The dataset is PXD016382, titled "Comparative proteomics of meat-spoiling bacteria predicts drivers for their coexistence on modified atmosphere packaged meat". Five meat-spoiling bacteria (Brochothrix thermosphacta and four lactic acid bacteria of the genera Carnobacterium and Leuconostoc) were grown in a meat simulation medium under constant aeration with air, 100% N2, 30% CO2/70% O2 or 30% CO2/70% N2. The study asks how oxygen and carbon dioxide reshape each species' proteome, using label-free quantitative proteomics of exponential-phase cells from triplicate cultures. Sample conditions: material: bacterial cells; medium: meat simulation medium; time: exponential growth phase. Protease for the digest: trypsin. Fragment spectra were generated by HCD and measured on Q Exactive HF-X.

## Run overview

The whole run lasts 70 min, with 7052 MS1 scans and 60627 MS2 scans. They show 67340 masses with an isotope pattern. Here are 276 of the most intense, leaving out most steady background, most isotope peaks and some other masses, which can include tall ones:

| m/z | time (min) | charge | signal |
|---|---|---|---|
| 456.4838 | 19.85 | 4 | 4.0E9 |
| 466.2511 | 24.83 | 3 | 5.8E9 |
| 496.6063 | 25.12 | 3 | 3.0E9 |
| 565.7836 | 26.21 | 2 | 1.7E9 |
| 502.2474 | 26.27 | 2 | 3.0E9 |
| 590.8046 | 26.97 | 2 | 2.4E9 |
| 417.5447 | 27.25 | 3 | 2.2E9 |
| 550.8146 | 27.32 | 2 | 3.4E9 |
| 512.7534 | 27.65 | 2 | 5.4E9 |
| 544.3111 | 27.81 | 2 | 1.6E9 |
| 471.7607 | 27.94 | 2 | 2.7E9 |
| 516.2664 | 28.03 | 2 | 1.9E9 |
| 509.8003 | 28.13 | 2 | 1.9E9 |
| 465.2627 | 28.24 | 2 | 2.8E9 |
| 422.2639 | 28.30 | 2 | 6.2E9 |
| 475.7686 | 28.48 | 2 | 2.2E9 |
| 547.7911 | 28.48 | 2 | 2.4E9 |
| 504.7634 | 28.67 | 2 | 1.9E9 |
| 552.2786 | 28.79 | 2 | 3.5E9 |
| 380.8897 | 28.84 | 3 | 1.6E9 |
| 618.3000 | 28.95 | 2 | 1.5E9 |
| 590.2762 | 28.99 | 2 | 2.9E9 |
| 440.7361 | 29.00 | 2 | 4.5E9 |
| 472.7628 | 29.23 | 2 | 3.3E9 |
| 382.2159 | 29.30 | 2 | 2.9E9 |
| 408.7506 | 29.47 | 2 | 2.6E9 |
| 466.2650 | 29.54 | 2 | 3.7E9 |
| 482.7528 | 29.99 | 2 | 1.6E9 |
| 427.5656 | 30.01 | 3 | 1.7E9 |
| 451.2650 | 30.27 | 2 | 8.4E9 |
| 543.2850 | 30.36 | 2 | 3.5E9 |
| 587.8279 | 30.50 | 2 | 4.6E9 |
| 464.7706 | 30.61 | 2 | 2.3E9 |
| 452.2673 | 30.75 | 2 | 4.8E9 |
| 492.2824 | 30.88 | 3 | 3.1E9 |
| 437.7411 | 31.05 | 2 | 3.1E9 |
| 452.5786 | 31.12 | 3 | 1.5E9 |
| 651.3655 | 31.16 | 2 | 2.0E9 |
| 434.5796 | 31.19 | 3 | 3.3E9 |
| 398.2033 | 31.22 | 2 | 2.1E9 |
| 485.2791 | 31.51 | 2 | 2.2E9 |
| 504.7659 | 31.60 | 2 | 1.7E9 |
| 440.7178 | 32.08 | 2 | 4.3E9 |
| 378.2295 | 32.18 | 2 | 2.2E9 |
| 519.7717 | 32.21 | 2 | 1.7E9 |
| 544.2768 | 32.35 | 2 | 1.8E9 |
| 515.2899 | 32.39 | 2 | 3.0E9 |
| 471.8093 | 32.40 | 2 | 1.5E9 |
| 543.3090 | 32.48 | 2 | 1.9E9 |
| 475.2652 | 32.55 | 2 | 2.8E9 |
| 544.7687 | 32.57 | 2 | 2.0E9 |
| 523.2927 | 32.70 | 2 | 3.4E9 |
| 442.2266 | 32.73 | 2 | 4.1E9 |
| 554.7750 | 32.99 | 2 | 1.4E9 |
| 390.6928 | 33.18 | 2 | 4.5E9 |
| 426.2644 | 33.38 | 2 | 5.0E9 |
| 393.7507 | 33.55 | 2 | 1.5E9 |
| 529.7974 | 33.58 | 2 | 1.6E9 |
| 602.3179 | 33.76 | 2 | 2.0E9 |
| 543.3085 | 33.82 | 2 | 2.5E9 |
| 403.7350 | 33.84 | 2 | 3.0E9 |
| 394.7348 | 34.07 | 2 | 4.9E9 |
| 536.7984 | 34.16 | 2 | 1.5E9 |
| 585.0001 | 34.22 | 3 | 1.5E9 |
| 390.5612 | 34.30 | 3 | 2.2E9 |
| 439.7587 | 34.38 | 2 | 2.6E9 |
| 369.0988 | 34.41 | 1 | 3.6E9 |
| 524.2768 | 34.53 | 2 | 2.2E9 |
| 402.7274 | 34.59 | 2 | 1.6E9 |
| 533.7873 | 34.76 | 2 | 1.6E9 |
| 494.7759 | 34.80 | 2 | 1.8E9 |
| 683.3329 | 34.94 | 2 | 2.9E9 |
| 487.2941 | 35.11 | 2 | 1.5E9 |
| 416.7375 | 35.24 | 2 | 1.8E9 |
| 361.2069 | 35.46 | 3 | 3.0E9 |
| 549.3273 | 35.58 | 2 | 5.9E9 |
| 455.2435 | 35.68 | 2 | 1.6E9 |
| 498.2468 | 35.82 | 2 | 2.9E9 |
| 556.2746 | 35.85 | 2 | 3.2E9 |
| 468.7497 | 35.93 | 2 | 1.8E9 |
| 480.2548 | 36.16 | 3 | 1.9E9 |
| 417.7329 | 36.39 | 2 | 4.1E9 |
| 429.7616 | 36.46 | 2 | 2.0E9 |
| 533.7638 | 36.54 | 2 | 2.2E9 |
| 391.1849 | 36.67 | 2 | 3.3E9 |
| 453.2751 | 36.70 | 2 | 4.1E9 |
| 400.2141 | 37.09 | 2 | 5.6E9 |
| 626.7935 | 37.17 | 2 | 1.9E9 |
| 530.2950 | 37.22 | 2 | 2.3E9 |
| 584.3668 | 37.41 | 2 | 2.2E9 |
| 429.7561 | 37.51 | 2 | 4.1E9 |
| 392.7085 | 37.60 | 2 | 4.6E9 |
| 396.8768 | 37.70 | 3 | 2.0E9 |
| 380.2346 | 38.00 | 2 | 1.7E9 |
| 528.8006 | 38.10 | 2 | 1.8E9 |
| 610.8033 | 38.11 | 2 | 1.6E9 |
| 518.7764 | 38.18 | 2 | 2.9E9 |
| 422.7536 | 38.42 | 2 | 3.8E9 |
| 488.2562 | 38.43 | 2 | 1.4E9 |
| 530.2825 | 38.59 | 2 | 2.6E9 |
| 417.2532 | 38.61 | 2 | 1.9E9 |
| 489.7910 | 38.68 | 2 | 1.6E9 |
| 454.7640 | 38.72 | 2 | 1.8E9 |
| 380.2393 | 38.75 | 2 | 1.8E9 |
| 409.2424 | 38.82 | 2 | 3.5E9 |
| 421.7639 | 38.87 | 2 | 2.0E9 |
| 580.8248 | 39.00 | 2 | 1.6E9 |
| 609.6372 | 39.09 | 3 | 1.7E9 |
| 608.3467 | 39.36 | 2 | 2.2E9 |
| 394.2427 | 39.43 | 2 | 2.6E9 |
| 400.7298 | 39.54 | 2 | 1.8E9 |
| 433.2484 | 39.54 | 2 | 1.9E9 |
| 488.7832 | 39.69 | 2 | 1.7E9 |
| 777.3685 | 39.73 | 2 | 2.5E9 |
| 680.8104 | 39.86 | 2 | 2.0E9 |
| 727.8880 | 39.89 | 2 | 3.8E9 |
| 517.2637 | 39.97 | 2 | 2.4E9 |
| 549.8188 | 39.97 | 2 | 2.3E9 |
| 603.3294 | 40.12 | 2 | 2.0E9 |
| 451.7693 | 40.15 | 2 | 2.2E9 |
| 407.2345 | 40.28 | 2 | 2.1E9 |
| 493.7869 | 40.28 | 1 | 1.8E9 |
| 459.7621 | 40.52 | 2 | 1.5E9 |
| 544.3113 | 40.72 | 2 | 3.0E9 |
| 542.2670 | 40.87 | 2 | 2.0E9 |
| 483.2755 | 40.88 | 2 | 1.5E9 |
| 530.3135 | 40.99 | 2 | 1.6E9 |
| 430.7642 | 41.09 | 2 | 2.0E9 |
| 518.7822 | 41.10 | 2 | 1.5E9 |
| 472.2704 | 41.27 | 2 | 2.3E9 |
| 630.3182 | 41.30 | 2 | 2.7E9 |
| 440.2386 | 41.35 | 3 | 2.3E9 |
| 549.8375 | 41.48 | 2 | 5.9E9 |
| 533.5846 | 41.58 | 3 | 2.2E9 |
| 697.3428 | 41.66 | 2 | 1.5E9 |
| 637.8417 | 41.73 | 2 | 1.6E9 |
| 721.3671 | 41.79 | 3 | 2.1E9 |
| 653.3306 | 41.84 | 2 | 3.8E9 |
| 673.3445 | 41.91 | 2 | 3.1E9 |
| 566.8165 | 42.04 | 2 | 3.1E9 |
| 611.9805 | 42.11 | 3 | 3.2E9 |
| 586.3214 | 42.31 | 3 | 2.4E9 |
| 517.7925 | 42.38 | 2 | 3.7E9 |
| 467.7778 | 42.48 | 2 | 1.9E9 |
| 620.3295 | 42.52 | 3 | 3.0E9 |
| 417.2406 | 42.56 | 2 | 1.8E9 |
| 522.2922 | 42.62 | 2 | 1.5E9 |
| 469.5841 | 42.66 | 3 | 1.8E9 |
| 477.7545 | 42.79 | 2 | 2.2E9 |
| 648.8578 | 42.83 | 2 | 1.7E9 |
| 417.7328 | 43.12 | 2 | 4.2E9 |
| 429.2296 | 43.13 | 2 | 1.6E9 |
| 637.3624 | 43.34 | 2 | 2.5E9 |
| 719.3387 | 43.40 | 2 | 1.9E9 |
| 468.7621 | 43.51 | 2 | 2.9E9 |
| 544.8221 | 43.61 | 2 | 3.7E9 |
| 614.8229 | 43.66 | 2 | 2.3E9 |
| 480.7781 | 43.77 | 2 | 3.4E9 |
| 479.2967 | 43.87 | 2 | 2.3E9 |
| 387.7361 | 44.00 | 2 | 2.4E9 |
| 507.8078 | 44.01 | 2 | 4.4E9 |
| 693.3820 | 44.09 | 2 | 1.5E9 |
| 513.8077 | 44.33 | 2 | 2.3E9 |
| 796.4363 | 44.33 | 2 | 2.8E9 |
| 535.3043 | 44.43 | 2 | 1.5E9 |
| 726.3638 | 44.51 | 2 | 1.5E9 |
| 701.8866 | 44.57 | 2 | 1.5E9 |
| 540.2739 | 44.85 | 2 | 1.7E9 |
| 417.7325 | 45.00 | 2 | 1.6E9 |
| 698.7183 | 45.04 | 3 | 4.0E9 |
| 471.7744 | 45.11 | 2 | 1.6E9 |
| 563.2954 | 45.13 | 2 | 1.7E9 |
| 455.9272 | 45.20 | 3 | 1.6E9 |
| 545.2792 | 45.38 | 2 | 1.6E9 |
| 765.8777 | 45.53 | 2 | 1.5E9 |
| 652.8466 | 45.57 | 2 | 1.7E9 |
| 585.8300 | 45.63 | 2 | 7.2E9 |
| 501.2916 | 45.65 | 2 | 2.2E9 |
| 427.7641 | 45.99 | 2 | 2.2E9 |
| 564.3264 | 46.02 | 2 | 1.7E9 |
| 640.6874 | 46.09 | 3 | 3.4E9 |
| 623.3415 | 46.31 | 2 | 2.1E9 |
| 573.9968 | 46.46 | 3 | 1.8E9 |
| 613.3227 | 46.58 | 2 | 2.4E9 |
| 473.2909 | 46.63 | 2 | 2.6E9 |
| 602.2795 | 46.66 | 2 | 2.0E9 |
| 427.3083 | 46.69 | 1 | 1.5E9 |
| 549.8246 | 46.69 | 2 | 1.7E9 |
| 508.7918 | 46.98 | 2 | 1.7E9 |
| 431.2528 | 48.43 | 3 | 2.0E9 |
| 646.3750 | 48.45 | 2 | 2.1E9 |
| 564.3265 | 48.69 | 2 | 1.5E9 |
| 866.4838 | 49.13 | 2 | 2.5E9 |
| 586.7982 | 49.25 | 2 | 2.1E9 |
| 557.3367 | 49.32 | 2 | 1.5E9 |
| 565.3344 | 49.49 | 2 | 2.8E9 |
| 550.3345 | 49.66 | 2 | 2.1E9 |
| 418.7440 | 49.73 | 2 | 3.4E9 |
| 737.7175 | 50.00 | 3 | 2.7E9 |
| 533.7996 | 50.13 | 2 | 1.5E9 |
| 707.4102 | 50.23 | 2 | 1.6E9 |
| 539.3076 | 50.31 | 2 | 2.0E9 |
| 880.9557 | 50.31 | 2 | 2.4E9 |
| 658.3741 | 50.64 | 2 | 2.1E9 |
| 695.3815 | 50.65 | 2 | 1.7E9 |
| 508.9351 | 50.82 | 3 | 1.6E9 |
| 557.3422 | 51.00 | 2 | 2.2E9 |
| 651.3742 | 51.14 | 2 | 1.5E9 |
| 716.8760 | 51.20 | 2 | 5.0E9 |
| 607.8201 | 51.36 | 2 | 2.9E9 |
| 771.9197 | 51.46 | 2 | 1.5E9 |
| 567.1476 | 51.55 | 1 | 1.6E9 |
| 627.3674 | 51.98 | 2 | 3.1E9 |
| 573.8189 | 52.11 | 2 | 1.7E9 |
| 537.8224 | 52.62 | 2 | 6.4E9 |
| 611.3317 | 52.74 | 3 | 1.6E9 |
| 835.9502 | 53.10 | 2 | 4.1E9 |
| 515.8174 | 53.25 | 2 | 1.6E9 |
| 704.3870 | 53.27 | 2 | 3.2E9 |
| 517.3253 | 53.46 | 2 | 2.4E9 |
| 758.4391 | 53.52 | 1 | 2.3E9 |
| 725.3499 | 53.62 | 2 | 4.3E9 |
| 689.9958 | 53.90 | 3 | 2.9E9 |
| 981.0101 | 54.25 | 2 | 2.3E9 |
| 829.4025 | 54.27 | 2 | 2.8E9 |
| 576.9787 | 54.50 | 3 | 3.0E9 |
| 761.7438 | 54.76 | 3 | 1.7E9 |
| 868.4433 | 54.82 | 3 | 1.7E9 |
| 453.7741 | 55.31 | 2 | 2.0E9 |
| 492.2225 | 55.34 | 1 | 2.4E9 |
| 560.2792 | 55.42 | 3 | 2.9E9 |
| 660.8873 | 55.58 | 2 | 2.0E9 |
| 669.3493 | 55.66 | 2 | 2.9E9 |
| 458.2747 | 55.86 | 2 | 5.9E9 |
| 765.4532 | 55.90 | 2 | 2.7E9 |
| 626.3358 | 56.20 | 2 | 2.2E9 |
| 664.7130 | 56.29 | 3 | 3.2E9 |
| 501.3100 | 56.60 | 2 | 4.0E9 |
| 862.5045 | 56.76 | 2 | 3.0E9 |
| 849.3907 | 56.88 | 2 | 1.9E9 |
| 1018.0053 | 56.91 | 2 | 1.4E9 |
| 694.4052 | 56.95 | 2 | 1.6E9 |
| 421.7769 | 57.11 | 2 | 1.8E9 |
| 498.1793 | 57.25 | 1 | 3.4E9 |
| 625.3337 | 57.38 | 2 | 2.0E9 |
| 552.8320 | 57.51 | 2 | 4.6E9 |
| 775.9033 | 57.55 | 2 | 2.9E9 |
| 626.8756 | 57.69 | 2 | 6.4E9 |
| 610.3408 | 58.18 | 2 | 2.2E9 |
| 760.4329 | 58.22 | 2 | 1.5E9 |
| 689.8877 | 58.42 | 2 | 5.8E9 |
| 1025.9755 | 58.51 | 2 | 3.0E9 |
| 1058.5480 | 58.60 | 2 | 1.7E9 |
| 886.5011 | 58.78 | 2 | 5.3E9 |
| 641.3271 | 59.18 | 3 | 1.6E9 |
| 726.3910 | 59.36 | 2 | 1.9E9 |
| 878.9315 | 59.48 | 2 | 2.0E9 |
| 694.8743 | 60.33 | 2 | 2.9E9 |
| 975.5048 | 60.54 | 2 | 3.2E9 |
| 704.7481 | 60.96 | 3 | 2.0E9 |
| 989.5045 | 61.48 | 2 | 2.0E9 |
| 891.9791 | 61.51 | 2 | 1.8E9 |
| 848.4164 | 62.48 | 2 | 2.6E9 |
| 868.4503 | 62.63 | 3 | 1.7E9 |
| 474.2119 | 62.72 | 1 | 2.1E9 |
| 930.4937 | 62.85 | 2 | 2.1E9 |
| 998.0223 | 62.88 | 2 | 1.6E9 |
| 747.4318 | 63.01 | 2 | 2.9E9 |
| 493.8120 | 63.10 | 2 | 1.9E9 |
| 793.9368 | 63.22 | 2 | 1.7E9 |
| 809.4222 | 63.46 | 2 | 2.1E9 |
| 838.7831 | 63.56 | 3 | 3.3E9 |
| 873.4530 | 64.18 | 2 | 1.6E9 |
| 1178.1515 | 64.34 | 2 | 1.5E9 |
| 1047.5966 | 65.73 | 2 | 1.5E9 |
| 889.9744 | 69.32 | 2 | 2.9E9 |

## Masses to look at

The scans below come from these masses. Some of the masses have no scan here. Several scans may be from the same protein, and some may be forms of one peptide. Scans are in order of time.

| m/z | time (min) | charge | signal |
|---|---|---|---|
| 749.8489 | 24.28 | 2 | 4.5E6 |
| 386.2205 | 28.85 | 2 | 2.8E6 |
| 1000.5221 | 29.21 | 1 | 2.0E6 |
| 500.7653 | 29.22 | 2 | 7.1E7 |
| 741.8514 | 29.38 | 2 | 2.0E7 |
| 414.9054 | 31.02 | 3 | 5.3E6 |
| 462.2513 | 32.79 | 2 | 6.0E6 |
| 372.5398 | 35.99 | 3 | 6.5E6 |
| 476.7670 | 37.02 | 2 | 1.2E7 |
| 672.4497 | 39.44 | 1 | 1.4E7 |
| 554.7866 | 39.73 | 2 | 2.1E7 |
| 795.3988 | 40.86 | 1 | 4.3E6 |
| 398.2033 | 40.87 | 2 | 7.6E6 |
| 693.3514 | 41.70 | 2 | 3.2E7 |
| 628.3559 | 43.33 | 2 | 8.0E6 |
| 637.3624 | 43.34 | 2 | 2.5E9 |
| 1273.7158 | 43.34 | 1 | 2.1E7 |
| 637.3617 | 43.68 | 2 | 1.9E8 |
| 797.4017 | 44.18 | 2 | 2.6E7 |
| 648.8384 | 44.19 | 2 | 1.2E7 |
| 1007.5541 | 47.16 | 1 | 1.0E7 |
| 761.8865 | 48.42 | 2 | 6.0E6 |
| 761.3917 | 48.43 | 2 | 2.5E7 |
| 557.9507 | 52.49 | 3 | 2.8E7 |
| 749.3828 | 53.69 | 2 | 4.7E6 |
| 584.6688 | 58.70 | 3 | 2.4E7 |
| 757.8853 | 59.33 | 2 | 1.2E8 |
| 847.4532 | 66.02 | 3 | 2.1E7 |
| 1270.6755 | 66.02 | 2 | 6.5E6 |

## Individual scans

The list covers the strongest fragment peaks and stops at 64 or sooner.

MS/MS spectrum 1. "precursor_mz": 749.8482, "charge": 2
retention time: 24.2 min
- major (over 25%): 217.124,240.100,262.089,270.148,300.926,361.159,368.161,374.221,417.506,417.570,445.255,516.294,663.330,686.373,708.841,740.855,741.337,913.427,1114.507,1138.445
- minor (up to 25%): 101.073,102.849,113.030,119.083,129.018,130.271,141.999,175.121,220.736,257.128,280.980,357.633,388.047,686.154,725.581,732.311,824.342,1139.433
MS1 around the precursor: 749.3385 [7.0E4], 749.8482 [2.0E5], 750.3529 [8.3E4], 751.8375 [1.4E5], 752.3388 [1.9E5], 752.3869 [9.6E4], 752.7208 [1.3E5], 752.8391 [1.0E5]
Best match: QQQSNYSM(ox)AAAQR, probability 99%
Peak annotations: 101.073 -> a1; 175.121 -> y1; 240.100 -> b2-NH3; 257.128 -> b2; 361.159 -> internal M(ox)AAA; 368.161 -> b3-NH3; 374.221 -> y3; 445.255 -> y4; 516.294 -> y5; 663.330 -> y6; 741.337 -> prec-NH3²⁺; 913.427 -> y8; 1114.507 -> y10

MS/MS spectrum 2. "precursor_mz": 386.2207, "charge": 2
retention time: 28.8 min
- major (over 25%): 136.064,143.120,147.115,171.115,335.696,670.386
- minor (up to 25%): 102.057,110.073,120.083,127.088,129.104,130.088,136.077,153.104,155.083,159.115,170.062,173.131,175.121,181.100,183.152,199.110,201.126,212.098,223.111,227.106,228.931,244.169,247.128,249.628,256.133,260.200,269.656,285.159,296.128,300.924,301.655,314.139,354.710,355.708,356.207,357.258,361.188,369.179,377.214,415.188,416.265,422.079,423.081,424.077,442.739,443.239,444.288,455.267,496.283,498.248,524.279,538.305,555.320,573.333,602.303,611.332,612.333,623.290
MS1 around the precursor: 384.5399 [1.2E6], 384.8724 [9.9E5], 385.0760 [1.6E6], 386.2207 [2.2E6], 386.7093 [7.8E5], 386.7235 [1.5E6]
Best match: TPESPIK, probability 99%
Peak annotations: 102.057 -> imm. E; 129.104 -> y1-H2O; 130.088 -> y1-NH3; 147.115 -> y1; 171.115 -> a2; 181.100 -> b2-H2O; 199.110 -> b2; 227.106 -> internal PE; 260.200 -> y2; 296.128 -> internal PES-H2O; 314.139 -> internal PES; 335.696 -> y6²⁺; 357.258 -> y3; 377.214 -> prec-H2O²⁺; 415.188 -> b4; 444.288 -> y4; 524.279 -> internal PESPI; 555.320 -> y5-H2O; 573.333 -> y5; 670.386 -> y6

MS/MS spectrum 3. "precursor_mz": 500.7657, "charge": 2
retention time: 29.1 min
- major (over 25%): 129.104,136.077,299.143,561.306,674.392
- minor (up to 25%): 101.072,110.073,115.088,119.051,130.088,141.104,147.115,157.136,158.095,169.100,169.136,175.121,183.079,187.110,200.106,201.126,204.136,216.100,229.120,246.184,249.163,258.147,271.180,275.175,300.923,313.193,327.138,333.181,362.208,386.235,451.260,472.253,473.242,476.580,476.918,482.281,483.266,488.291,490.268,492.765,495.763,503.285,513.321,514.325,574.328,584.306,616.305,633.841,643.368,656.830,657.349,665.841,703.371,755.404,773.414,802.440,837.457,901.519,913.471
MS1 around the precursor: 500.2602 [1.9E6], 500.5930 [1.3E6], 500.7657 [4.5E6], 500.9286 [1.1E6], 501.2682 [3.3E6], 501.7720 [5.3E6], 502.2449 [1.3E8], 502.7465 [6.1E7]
Best match: YYIAQSQK, probability 99%
Peak annotations: 101.072 -> imm. Q; 129.104 -> y1-H2O; 130.088 -> y1-NH3; 136.077 -> imm. Y; 147.115 -> y1; 200.106 -> internal AQ; 216.100 -> internal QS; 258.147 -> y2-NH3; 275.175 -> y2; 299.143 -> a2; 313.193 -> internal IAQ; 327.138 -> b2; 362.208 -> y3; 472.253 -> y4-H2O; 473.242 -> y4-NH3; 490.268 -> y4; 561.306 -> y5; 674.392 -> y6; 837.457 -> y7

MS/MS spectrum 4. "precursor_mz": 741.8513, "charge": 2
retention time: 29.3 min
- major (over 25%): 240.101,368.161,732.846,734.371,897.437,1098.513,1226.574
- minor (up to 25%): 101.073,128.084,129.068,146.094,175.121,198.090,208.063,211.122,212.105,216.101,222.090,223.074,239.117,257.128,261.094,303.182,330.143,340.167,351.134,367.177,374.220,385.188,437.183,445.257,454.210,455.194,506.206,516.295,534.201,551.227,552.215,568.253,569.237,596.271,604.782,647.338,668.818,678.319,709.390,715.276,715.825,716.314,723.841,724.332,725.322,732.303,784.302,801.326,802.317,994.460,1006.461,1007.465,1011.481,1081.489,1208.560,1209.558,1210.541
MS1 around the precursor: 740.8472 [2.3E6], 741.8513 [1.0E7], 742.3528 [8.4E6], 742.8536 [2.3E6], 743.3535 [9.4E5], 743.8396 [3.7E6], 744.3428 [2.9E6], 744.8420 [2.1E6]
Against scan 1, this peptide measures about 15.99 Da lighter. Recurring here: scan 1's b2, y1, y3, y4 and y5. Shifted by that mass: that scan's y6 to 647.338, y8 to 897.437, y10 to 1098.513.
Best match: QQQSNYSMAAAQR, probability 99%
Peak annotations: 101.073 -> a1; 175.121 -> y1; 198.090 -> internal QS-H2O; 216.101 -> internal QS; 239.117 -> b2-H2O; 240.101 -> b2-NH3; 257.128 -> b2; 303.182 -> y2; 330.143 -> internal QSN; 367.177 -> b3-H2O; 368.161 -> b3-NH3; 374.220 -> y3; 385.188 -> b3; 445.257 -> y4; 454.210 -> b4-H2O; 455.194 -> b4-NH3; 516.295 -> y5; 568.253 -> b5-H2O; 569.237 -> b5-NH3; 604.782 -> y11-H2O²⁺; 647.338 -> y6; 668.818 -> y12-H2O²⁺; 732.303 -> b6-NH3; 732.846 -> prec-H2O²⁺; 734.371 -> y7; 897.437 -> y8; 994.460 -> y9-NH3; 1011.481 -> y9; 1081.489 -> y10-NH3; 1098.513 -> y10; 1208.560 -> y11-H2O; 1226.574 -> y11

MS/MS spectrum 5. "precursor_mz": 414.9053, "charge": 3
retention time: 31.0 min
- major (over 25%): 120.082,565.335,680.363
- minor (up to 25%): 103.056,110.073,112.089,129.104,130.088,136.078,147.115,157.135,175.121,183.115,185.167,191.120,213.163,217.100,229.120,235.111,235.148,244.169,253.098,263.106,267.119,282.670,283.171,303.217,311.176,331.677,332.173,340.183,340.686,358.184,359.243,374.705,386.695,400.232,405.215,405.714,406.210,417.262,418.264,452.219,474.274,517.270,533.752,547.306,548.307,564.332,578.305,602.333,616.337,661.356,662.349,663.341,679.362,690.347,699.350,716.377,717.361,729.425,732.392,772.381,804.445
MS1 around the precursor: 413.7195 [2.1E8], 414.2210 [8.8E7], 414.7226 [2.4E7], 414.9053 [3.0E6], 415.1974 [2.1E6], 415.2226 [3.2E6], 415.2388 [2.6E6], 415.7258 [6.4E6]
Best match: LDHVFEQVKK, probability 60%
Peak annotations: 110.073 -> imm. H; 120.082 -> imm. F; 130.088 -> y1-NH3; 147.115 -> y1; 229.120 -> b2

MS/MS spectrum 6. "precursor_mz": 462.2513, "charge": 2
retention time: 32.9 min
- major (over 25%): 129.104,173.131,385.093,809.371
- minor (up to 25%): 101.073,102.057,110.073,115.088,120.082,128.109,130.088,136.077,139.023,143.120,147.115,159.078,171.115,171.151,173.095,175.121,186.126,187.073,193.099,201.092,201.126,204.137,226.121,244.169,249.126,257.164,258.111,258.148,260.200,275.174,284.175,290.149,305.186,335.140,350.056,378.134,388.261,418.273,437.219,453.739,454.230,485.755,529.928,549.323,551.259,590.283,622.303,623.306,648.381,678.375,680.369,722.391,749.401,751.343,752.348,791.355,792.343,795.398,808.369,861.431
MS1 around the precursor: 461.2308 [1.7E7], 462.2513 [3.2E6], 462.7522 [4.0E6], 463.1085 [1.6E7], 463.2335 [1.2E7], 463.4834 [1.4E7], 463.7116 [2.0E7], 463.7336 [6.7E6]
Best match: KDFDLTGK, probability 90%
Peak annotations: 120.082 -> imm. F; 129.104 -> y1-H2O; 130.088 -> y1-NH3; 147.115 -> y1; 186.126 -> y2-H2O; 201.126 -> y4-NH3²⁺; 204.137 -> y2; 226.121 -> b2-H2O; 258.148 -> y5-H2O²⁺; 305.186 -> y3; 418.273 -> y4; 453.739 -> prec-NH3²⁺; 680.369 -> y6; 795.398 -> y7

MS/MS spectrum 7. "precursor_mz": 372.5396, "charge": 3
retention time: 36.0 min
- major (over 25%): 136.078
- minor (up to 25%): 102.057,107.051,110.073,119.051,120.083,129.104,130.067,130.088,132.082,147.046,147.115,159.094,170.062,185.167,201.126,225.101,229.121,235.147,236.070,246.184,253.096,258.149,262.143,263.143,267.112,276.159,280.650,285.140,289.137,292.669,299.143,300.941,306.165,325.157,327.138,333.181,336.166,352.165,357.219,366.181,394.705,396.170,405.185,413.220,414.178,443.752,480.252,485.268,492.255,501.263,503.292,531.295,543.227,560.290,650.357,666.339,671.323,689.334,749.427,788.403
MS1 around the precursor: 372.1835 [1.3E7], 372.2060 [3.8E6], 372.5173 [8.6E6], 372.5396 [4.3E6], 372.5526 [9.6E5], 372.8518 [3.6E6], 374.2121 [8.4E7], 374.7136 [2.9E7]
Best match: LDHVFEQVK as its M+1 isotope, probability 90%
Peak annotations: 102.057 -> imm. E; 110.073 -> imm. H; 120.083 -> imm. F; 129.104 -> y1-H2O; 130.088 -> y1-NH3; 147.115 -> y1; 201.126 -> a2; 229.121 -> b2; 246.184 -> y2; 357.219 -> y3-NH3; 366.181 -> b3; 443.752 -> y7²⁺; 492.255 -> y8-H2O²⁺; 501.263 -> y8²⁺; 503.292 -> y4; 650.357 -> y5; 749.427 -> y6

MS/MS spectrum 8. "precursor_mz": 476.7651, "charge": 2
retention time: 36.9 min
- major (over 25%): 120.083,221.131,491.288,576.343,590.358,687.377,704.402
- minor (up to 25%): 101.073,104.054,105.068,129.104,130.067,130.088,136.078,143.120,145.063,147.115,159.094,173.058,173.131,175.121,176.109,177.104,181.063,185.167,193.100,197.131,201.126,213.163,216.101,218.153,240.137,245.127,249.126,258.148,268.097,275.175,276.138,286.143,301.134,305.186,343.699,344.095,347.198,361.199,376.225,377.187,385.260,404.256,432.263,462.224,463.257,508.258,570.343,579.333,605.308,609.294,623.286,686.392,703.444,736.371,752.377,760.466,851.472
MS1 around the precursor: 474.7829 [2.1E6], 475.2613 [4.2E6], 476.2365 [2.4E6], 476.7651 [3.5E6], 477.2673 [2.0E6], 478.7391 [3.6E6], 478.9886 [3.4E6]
Best match: TFQLSTGAK, probability 99%
Peak annotations: 101.073 -> imm. Q; 120.083 -> imm. F; 129.104 -> y1-H2O; 130.088 -> y1-NH3; 147.115 -> y1; 201.126 -> y2-NH3; 218.153 -> y2; 221.131 -> a2; 249.126 -> b2; 258.148 -> y3-NH3; 275.175 -> y3; 276.138 -> internal FQ; 343.699 -> y7-H2O²⁺; 376.225 -> y4; 377.187 -> b3; 463.257 -> y5; 576.343 -> y6; 686.392 -> y7-H2O; 687.377 -> y7-NH3; 704.402 -> y7; 851.472 -> y8

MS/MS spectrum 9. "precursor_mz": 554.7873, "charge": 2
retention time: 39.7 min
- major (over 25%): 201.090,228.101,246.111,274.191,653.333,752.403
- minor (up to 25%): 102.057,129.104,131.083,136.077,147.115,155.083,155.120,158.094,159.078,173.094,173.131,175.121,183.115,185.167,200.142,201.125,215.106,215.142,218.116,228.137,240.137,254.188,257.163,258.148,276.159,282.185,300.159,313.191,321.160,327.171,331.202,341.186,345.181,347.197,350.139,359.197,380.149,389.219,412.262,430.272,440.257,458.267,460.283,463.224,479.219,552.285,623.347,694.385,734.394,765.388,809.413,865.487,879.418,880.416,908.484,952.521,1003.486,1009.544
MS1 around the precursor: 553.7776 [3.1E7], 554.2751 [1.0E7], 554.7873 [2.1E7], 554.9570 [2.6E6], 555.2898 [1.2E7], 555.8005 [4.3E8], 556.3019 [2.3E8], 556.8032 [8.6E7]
Best match: AEVDAYLAEK, probability 99%
Peak annotations: 102.057 -> imm. E; 129.104 -> y1-H2O; 136.077 -> imm. Y; 147.115 -> y1; 173.094 -> a2; 201.090 -> b2; 258.148 -> y2-H2O; 276.159 -> y2; 300.159 -> b3; 347.197 -> y3; 460.283 -> y4; 623.347 -> y5; 694.385 -> y6; 809.413 -> y7; 908.484 -> y8

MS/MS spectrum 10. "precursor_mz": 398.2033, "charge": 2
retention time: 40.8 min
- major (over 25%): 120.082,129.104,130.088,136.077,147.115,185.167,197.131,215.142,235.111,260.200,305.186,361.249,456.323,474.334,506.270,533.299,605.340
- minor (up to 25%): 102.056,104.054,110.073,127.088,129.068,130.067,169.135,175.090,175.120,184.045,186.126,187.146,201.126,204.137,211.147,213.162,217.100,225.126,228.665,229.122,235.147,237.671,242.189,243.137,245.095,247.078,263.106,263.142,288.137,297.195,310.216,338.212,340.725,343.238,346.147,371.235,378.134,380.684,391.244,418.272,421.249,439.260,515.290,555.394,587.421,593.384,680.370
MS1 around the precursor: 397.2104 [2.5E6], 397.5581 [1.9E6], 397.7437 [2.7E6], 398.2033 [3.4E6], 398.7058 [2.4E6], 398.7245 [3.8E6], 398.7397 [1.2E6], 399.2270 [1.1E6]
Compared with scan 6, this peptide measures about 128.10 Da lighter. The peaks in common include that scan's y1, y2, y3, y4 and y6.
Best match: DFDLTGK, probability 95%
Peak annotations: 120.082 -> imm. F; 129.104 -> y1-H2O; 130.088 -> y1-NH3; 147.115 -> y1; 186.126 -> y2-H2O; 201.126 -> y4-NH3²⁺; 204.137 -> y2; 235.111 -> a2; 245.095 -> b2-H2O; 263.106 -> b2; 305.186 -> y3; 378.134 -> b3; 418.272 -> y4; 515.290 -> y5-H2O; 533.299 -> y5; 680.370 -> y6

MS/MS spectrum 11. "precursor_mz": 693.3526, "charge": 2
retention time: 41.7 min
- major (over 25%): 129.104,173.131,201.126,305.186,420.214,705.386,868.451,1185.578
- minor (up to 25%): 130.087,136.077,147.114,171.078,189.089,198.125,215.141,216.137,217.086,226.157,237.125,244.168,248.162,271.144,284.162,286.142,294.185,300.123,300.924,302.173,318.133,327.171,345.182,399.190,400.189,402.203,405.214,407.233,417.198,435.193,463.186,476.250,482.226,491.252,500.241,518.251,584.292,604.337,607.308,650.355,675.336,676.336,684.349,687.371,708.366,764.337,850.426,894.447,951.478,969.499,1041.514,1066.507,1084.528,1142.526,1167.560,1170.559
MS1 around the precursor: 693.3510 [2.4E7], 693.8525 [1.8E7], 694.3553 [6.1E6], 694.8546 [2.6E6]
Best match: SKEFWTAEYPK, probability 99%
Peak annotations: 129.104 -> y1-H2O; 130.087 -> y1-NH3; 136.077 -> imm. Y; 147.114 -> y1; 198.125 -> b2-H2O; 216.137 -> b2; 226.157 -> y2-H2O; 244.168 -> y2; 327.171 -> b3-H2O; 345.182 -> b3; 407.233 -> y3; 417.198 -> b7-NH3²⁺; 684.349 -> prec-H2O²⁺; 708.366 -> y6; 850.426 -> b7; 894.447 -> y7; 1041.514 -> y8; 1142.526 -> b9; 1170.559 -> y9

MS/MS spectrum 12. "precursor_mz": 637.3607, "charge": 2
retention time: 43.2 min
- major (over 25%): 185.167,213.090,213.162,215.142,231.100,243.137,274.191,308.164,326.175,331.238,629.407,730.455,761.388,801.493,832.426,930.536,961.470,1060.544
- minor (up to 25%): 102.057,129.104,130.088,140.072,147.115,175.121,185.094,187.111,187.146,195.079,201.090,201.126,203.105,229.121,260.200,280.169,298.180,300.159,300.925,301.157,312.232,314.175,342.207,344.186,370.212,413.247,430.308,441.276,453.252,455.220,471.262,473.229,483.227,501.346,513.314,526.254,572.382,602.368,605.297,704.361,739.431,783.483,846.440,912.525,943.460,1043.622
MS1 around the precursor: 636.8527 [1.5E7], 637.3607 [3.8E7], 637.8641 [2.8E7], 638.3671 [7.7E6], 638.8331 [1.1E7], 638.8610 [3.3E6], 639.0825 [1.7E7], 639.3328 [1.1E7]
Best match: ETLEATGAAVALK, probability 99%
Peak annotations: 102.057 -> a1; 129.104 -> y1-H2O; 130.088 -> y1-NH3; 147.115 -> y1; 187.146 -> internal TL-CO; 201.090 -> internal EA; 203.105 -> a2; 213.090 -> b2-H2O; 215.142 -> internal TL; 231.100 -> b2; 243.137 -> internal LE; 260.200 -> y2; 314.175 -> internal LEA; 326.175 -> b3-H2O; 331.238 -> y3; 344.186 -> b3; 430.308 -> y4; 455.220 -> b4-H2O; 473.229 -> b4; 501.346 -> y5; 513.314 -> y11-H2O²⁺; 526.254 -> b5-H2O; 572.382 -> y6; 629.407 -> y7; 730.455 -> y8; 783.483 -> y9-H2O; 801.493 -> y9; 912.525 -> y10-H2O; 930.536 -> y10; 1043.622 -> y11
Likely co-fragmented peptide: VLVEAGVSEDVR (2+, m/z 636.85): 175.121 -> y1; 213.162 -> b2; 274.191 -> y2; 312.232 -> b3; 441.276 -> b4; 605.297 -> y5; 704.361 -> y6; 761.388 -> y7; 832.426 -> y8; 961.470 -> y9; 1060.544 -> y10

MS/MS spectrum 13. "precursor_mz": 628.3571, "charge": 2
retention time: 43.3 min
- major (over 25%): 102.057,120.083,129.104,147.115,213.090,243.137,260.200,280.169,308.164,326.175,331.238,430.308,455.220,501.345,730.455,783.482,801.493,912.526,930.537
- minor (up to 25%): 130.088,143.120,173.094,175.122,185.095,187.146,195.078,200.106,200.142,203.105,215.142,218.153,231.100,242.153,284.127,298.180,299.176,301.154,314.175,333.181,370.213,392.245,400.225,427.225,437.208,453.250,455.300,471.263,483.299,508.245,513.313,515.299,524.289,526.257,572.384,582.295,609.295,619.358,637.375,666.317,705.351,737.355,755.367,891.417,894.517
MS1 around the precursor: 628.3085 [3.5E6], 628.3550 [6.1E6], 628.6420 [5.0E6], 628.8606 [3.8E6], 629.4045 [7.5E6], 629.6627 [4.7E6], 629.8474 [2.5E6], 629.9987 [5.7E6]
Best match: ET(-h2o)LEATGAAVALK, probability 35%; else ETLE(-h2o)ATGAAVALK, probability 30%; else E(-h2o)TLEATGAAVALK, probability 20%
The doubt is over which residue is modified.
Peak annotations for the leading candidate: 102.057 -> a1; 129.104 -> y1-H2O; 130.088 -> y1-NH3; 147.115 -> y1; 173.094 -> internal AT; 185.095 -> a2; 195.078 -> b2-H2O; 200.106 -> internal GAA; 213.090 -> b2; 215.142 -> internal LE-CO; 242.153 -> internal AAV; 243.137 -> internal LE; 260.200 -> y2; 298.180 -> a3; 299.176 -> internal GAAV; 301.154 -> internal ATGA; 308.164 -> b3-H2O; 314.175 -> internal LEA; 326.175 -> b3; 331.238 -> y3; 392.245 -> y9-H2O²⁺; 427.225 -> a4; 430.308 -> y4; 437.208 -> b4-H2O; 455.220 -> b4; 501.345 -> y5; 508.245 -> b5-H2O; 513.313 -> y11-H2O²⁺; 526.257 -> b5; 572.384 -> y6; 609.295 -> b6-H2O; 666.317 -> b7-H2O; 730.455 -> y8; 737.355 -> b8-H2O; 755.367 -> b8; 783.482 -> y9-H2O; 801.493 -> y9; 912.526 -> y10-H2O; 930.537 -> y10

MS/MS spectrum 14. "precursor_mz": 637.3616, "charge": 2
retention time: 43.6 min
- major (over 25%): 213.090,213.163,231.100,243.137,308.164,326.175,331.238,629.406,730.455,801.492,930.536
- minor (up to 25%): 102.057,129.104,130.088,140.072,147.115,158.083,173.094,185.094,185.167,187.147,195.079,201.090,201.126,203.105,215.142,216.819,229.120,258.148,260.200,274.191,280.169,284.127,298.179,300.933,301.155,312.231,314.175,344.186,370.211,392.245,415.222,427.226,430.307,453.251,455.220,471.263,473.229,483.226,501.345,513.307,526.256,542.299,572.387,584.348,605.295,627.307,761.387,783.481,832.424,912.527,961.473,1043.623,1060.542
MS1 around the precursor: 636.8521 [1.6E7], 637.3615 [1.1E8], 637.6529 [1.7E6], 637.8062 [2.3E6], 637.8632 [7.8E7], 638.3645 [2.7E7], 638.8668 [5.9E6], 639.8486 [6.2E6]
The same precursor as scan 12 and at about the same time. Shared peaks include scan 12's y4, y5, y6, y7, y8, y9, y10 and y11.
Best match: ETLEATGAAVALK, probability 99%
Peak annotations: 102.057 -> a1; 129.104 -> y1-H2O; 130.088 -> y1-NH3; 147.115 -> y1; 173.094 -> internal AT; 187.147 -> internal TL-CO; 201.090 -> internal EA; 203.105 -> a2; 213.090 -> b2-H2O; 215.142 -> internal TL; 231.100 -> b2; 243.137 -> internal LE; 260.200 -> y2; 301.155 -> internal ATGA; 314.175 -> internal LEA; 326.175 -> b3-H2O; 331.238 -> y3; 344.186 -> b3; 392.245 -> y9-H2O²⁺; 415.222 -> internal TLEA; 430.307 -> y4; 455.220 -> b4-H2O; 473.229 -> b4; 501.345 -> y5; 513.307 -> y11-H2O²⁺; 526.256 -> b5-H2O; 572.387 -> y6; 627.307 -> b6-H2O; 629.406 -> y7; 730.455 -> y8; 783.481 -> y9-H2O; 801.492 -> y9; 912.527 -> y10-H2O; 930.536 -> y10; 1043.623 -> y11
Likely co-fragmented peptide: VLVEAGVSEDVR (2+, m/z 636.85): 213.163 -> b2; 274.191 -> y2; 312.231 -> b3; 605.295 -> y5; 761.387 -> y7; 832.424 -> y8; 961.473 -> y9; 1060.542 -> y10

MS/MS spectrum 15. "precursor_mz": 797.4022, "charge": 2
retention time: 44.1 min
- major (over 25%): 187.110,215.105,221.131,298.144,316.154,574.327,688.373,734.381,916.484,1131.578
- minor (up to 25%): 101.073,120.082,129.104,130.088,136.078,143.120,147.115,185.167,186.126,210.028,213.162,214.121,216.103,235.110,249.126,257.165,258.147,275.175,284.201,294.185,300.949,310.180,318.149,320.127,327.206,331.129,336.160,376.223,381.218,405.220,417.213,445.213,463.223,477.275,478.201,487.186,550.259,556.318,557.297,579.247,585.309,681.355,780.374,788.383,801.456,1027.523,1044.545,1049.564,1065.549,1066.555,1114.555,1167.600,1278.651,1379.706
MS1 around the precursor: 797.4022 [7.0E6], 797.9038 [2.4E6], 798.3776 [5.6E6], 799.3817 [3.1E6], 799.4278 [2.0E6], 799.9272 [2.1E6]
Best match: DVTFSQDLNPTTQK, probability 99%
Peak annotations: 101.073 -> imm. Q; 120.082 -> imm. F; 129.104 -> y1-H2O; 130.088 -> y1-NH3; 147.115 -> y1; 187.110 -> a2; 215.105 -> b2; 216.103 -> internal SQ; 221.131 -> internal TF-CO; 235.110 -> internal FS; 249.126 -> internal TF; 257.165 -> y2-H2O; 258.147 -> y2-NH3; 275.175 -> y2; 298.144 -> b3-H2O; 316.154 -> b3; 318.149 -> internal TFS-H2O; 331.129 -> internal SQD; 336.160 -> internal TFS; 376.223 -> y3; 445.213 -> b4-H2O; 463.223 -> b4; 477.275 -> y4; 478.201 -> internal FSQD; 550.259 -> b5; 556.318 -> y5-H2O; 557.297 -> y5-NH3; 574.327 -> y5; 688.373 -> y6; 801.456 -> y7; 916.484 -> y8; 1027.523 -> y9-NH3; 1044.545 -> y9; 1114.555 -> y10-NH3; 1131.578 -> y10; 1278.651 -> y11; 1379.706 -> y12

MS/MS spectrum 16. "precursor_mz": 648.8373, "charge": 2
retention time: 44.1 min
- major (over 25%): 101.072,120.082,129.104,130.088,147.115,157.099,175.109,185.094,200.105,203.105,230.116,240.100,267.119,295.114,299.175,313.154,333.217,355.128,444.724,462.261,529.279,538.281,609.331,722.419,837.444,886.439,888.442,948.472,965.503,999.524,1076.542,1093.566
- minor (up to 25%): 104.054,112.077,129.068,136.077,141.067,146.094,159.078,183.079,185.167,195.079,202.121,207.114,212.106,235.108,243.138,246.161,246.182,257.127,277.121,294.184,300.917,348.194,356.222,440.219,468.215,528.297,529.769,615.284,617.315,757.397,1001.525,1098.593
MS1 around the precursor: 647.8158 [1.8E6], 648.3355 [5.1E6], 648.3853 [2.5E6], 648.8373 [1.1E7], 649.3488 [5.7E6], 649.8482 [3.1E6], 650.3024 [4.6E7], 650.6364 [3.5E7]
Best match: TTQQDLFESVK as its M+1 isotope, probability 99%
Peak annotations: 101.072 -> imm. Q; 120.082 -> imm. F; 129.104 -> y1-H2O; 130.088 -> y1-NH3; 147.115 -> y1; 175.109 -> a2; 185.094 -> b2-H2O; 202.121 -> internal TQ-CO; 203.105 -> b2; 212.106 -> internal TQ-H2O; 230.116 -> internal TQ; 246.182 -> y2; 257.127 -> internal QQ; 277.121 -> internal FE; 313.154 -> b3-H2O; 333.217 -> y3; 462.261 -> y4; 538.281 -> y9-H2O²⁺; 609.331 -> y5; 722.419 -> y6; 837.444 -> y7; 948.472 -> y8-NH3; 965.503 -> y8; 1076.542 -> y9-NH3; 1093.566 -> y9

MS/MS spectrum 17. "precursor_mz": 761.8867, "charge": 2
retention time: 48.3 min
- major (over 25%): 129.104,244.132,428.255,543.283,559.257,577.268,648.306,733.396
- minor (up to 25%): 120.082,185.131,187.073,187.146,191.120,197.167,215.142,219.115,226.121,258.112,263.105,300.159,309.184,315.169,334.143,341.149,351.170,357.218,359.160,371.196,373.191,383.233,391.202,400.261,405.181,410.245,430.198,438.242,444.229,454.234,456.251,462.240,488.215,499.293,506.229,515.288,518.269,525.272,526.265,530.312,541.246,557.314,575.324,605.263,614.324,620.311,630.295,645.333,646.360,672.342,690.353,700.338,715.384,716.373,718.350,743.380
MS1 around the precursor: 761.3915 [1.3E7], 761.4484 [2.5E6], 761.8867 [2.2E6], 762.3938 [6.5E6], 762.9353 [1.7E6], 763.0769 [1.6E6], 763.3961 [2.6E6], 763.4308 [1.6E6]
Best match: no confident match

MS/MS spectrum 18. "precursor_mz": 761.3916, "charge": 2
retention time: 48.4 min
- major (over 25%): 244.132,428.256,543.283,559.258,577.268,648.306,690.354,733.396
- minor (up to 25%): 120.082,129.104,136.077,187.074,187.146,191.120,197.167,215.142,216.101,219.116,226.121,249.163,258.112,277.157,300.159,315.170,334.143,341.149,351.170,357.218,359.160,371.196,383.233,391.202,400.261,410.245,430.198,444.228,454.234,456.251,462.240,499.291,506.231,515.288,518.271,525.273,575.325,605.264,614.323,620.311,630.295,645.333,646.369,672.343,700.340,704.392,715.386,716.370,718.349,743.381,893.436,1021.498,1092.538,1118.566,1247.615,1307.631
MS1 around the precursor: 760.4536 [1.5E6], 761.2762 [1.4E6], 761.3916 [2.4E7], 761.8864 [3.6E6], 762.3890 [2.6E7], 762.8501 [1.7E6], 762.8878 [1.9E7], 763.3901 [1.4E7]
Best match: TLSQAQDFWAQAR, probability 30%
Peak annotations: 120.082 -> imm. F; 187.146 -> a2; 215.142 -> b2; 893.436 -> y7; 1021.498 -> y8; 1092.538 -> y9; 1307.631 -> y11

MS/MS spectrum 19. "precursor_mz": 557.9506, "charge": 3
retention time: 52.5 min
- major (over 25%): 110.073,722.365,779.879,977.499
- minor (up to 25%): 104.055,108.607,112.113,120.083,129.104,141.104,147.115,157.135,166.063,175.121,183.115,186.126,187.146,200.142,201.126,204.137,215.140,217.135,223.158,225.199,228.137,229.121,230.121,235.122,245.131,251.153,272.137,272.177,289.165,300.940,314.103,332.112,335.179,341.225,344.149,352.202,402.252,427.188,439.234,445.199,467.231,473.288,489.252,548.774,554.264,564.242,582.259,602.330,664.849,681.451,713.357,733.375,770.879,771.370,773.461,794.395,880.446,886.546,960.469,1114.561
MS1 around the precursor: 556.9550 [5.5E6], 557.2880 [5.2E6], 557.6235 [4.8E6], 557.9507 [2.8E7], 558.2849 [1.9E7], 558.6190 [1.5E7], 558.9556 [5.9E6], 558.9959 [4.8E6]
Best match: LDDTIHPFMEALNR, probability 99%
Peak annotations: 104.055 -> imm. M; 110.073 -> imm. H; 120.083 -> imm. F; 175.121 -> y1; 187.146 -> internal TI-CO; 200.142 -> internal LN-CO; 201.126 -> a2; 215.140 -> internal TI; 217.135 -> internal PF-CO; 223.158 -> internal IH-CO; 228.137 -> internal LN; 229.121 -> b2; 235.122 -> internal HP; 245.131 -> internal PF; 251.153 -> internal IH; 272.137 -> y2-NH3; 289.165 -> y2; 314.103 -> internal DDT-H2O; 332.112 -> internal DDT; 344.149 -> b3; 352.202 -> internal TIH; 402.252 -> y3; 427.188 -> b4-H2O; 445.199 -> b4; 467.231 -> internal DTIH; 473.288 -> y4; 489.252 -> y8²⁺; 548.774 -> y9-H2O²⁺; 602.330 -> y5; 664.849 -> y11²⁺; 713.357 -> y12-H2O²⁺; 722.365 -> y12²⁺; 733.375 -> y6; 770.879 -> y13-H2O²⁺; 771.370 -> y13-NH3²⁺; 779.879 -> y13²⁺; 880.446 -> y7; 960.469 -> y8-NH3; 977.499 -> y8; 1114.561 -> y9

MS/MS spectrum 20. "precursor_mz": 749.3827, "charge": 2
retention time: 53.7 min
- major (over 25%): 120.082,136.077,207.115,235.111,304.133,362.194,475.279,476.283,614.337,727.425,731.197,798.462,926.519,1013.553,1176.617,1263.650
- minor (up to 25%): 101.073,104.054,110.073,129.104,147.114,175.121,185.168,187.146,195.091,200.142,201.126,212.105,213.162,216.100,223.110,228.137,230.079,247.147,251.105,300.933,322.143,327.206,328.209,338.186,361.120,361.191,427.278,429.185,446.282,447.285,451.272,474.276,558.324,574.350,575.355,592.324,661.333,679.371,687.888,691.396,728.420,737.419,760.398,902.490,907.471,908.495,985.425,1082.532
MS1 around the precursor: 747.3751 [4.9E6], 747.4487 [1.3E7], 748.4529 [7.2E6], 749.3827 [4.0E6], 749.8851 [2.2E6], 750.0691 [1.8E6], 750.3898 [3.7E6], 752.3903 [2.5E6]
Best match: SFSYSQALYLYR, probability 99%
Peak annotations: 101.073 -> imm. Q; 120.082 -> imm. F; 136.077 -> imm. Y; 175.121 -> y1; 207.115 -> a2; 216.100 -> internal SQ; 223.110 -> internal SY-CO; 235.111 -> b2; 251.105 -> internal SY; 304.133 -> b3-H2O; 322.143 -> b3; 338.186 -> y2; 451.272 -> y3; 614.337 -> y4; 727.425 -> y5; 798.462 -> y6; 926.519 -> y7; 1013.553 -> y8; 1176.617 -> y9; 1263.650 -> y10

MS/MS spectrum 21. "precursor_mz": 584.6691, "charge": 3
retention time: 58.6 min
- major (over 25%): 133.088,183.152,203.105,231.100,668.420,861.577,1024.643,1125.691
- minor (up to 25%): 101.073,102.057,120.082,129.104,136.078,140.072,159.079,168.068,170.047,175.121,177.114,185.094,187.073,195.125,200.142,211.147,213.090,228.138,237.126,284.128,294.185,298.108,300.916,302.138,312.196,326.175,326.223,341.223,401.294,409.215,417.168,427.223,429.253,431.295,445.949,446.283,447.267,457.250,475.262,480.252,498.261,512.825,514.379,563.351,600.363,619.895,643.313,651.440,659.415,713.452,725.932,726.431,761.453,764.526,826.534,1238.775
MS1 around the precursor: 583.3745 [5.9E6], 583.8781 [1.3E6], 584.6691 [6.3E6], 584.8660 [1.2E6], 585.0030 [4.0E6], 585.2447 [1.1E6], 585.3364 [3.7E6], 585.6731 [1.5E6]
Best match: TEADPLTYPLHIIIR, probability 99%
Peak annotations: 102.057 -> imm. E; 136.078 -> imm. Y; 159.079 -> internal AD-CO; 175.121 -> y1; 183.152 -> internal PL-CO; 187.073 -> internal AD; 203.105 -> a2; 211.147 -> internal PL; 213.090 -> b2-H2O; 231.100 -> b2; 284.128 -> b3-H2O; 294.185 -> internal PLT-H2O; 302.138 -> b3; 312.196 -> internal PLT; 326.175 -> internal DPL; 326.223 -> y5²⁺; 401.294 -> y3; 417.168 -> b4; 427.223 -> internal DPLT; 431.295 -> y7²⁺; 475.262 -> internal PLTY; 512.825 -> y8²⁺; 514.379 -> y4; 563.351 -> y9²⁺; 619.895 -> y10²⁺; 651.440 -> y5; 659.415 -> y11-H2O²⁺; 668.420 -> y11²⁺; 725.932 -> y12²⁺; 726.431 -> y12²⁺ iso1; 761.453 -> y13²⁺; 764.526 -> y6; 861.577 -> y7; 1024.643 -> y8; 1125.691 -> y9; 1238.775 -> y10

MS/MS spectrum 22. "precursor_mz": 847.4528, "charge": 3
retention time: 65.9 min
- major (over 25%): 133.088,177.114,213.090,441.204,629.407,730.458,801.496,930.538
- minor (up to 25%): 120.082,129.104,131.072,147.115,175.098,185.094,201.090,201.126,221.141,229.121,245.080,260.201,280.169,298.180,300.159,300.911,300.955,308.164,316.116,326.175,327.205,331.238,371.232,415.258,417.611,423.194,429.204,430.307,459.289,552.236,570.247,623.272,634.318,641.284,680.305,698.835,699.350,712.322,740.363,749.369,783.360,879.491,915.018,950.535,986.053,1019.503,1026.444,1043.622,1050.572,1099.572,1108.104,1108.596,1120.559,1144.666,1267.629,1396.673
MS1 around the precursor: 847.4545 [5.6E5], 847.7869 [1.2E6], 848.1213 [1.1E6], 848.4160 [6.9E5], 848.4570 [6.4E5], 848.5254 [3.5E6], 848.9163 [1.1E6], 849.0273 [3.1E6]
Relative to scan 14, this peptide measures about 1266.63 Da heavier. Recurring here: that scan's y2, y3, y4, y7, y8, y9, y10 and y11.
Best match: (+26)-EGLDEAAANELKETLEATGAAVALK, probability 85%
Peak annotations: 129.104 -> y1-H2O; 147.115 -> y1; 185.094 -> a2; 201.090 -> internal EA; 201.126 -> internal LD-CO; 213.090 -> b2; 229.121 -> internal LD; 245.080 -> internal DE; 260.201 -> y2; 298.180 -> a3; 308.164 -> b3-H2O; 316.116 -> internal DEA; 326.175 -> b3; 331.238 -> y3; 371.232 -> internal ELK; 423.194 -> b4-H2O; 429.204 -> internal LDEA; 430.307 -> y4; 441.204 -> b4; 552.236 -> b5-H2O; 570.247 -> b5; 623.272 -> b6-H2O; 629.407 -> y7; 634.318 -> b12²⁺; 641.284 -> b6; 698.835 -> b13²⁺; 712.322 -> b7; 730.458 -> y8; 740.363 -> b14-H2O²⁺; 749.369 -> b14²⁺; 783.360 -> b8; 801.496 -> y9; 879.491 -> y17²⁺; 915.018 -> y18²⁺; 930.538 -> y10; 950.535 -> y19²⁺; 986.053 -> y20²⁺; 1026.444 -> b10; 1043.622 -> y11; 1050.572 -> y21²⁺; 1099.572 -> y22-NH3²⁺; 1144.666 -> y12; 1267.629 -> b12; 1396.673 -> b13

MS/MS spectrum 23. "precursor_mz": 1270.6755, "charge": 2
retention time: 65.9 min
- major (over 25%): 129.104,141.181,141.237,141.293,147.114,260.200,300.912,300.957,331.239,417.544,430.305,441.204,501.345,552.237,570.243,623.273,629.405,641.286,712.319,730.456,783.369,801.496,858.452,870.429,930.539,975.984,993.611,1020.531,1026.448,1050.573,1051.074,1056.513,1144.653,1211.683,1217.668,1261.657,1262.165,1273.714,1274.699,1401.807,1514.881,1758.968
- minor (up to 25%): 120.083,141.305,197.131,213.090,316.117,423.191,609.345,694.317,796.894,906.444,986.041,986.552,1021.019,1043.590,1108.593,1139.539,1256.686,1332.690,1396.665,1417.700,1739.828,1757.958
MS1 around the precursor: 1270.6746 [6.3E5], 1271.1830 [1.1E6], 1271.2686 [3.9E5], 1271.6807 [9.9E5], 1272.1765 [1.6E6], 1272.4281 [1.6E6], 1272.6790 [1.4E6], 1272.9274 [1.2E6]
Same neutral mass as scan 22, in a different charge state and at about the same time. Recurring here: that scan's y4, y7, y8, y9, y10, y12, y20²⁺ and y21²⁺.
Best match: (+26)-EGLDEAAANELKETLEATGAAVALK, probability 90%
Peak annotations: 129.104 -> y1-H2O; 147.114 -> y1; 213.090 -> b2; 260.200 -> y2; 316.117 -> internal DEA; 331.239 -> y3; 423.191 -> b4-H2O; 430.305 -> y4; 441.204 -> b4; 501.345 -> y5; 552.237 -> b5-H2O; 570.243 -> b5; 623.273 -> b6-H2O; 629.405 -> y7; 641.286 -> b6; 694.317 -> b7-H2O; 712.319 -> b7; 730.456 -> y8; 783.369 -> b8; 796.894 -> b15-H2O²⁺; 801.496 -> y9; 870.429 -> b16²⁺; 930.539 -> y10; 975.984 -> b19-H2O²⁺; 986.041 -> y20²⁺; 1026.448 -> b10; 1050.573 -> y21²⁺; 1051.074 -> y21²⁺ iso1; 1139.539 -> b11; 1144.653 -> y12; 1256.686 -> y13-NH3; 1261.657 -> prec-H2O²⁺; 1262.165 -> prec-NH3²⁺; 1273.714 -> y13; 1396.665 -> b13; 1401.807 -> y14; 1514.881 -> y15; 1739.828 -> b16; 1757.958 -> y17; 1758.968 -> y17 iso1

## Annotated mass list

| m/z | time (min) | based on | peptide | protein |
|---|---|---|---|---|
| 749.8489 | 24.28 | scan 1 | QQQSNYSM(ox)AAAQR | Metal-dependent carboxypeptidase (A0AB35G0K7) |
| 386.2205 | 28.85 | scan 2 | TPESPIK | DUF975 family protein (A0AB35FZJ1) |
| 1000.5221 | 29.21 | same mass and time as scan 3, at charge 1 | YYIAQSQK | DUF975 family protein (A0AB35FZJ1) |
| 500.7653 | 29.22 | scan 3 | YYIAQSQK | DUF975 family protein (A0AB35FZJ1) |
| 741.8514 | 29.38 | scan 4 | QQQSNYSMAAAQR | Metal-dependent carboxypeptidase (A0AB35G0K7) |
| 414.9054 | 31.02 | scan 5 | LDHVFEQVKK (uncertain) | Metal-dependent carboxypeptidase (A0AB35G0K7), if the peptide is right |
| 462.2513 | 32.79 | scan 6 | KDFDLTGK | Metal-dependent carboxypeptidase (A0AB35G0K7) |
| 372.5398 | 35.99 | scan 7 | LDHVFEQVK as its M+1 isotope | Metal-dependent carboxypeptidase (A0AB35G0K7) |
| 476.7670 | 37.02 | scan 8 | TFQLSTGAK | Metal-dependent carboxypeptidase (A0AB35G0K7) |
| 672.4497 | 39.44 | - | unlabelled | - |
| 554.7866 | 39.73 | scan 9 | AEVDAYLAEK | Metal-dependent carboxypeptidase (A0AB35G0K7) |
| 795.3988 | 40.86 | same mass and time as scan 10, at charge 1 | DFDLTGK | Metal-dependent carboxypeptidase (A0AB35G0K7) |
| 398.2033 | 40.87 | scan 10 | DFDLTGK | Metal-dependent carboxypeptidase (A0AB35G0K7) |
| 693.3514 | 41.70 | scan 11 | SKEFWTAEYPK | Metal-dependent carboxypeptidase (A0AB35G0K7) |
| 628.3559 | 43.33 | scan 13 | ET(-h2o)LEATGAAVALK (site uncertain) | rplL |
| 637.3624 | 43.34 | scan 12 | ETLEATGAAVALK | rplL |
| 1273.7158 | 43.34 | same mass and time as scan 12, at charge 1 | ETLEATGAAVALK | rplL |
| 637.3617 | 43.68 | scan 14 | ETLEATGAAVALK | rplL |
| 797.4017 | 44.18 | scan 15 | DVTFSQDLNPTTQK | DUF975 family protein (A0AB35FZJ1) |
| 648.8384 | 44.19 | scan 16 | TTQQDLFESVK as its M+1 isotope | Metal-dependent carboxypeptidase (A0AB35G0K7) |
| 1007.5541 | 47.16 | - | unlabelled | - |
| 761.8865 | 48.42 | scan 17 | unlabelled | - |
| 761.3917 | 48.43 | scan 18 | TLSQAQDFWAQAR (only a guess) | Metal-dependent carboxypeptidase (A0AB35G0K7), if the peptide is right |
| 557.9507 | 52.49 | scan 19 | LDDTIHPFMEALNR | Metal-dependent carboxypeptidase (A0AB35G0K7) |
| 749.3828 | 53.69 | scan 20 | SFSYSQALYLYR | DUF975 family protein (A0AB35FZJ1) |
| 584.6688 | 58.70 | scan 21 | TEADPLTYPLHIIIR | Metal-dependent carboxypeptidase (A0AB35G0K7) |
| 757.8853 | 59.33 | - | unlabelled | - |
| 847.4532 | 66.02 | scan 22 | (+26)-EGLDEAAANELKETLEATGAAVALK | rplL |
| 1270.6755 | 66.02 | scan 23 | (+26)-EGLDEAAANELKETLEATGAAVALK | rplL |

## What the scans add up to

- Scans 1, 4, 6, 7, 8, 9, 10, 11, 16, 19 and 21: 10 peptides of Metal-dependent carboxypeptidase (KII88_07630, A0AB35G0K7). These scans cover residues 2-12, 41-59, 87-94, 168-176, 205-217, 227-240, 306-316 and 347-361 of its 498 residues. Scans 5 and 18 may belong here too.
- Scans 2, 3, 15 and 20: 4 peptides of DUF975 family protein (KII88_04735, A0AB35FZJ1). These scans cover residues 45-58, 119-125, 161-172 and 186-193 of its 253 residues.
- Scans 12, 13, 14, 22 and 23: 2 peptides of Large ribosomal subunit protein bL12 (rplL, A0AB35G103). These scans cover residues 97-121 of its 121 residues.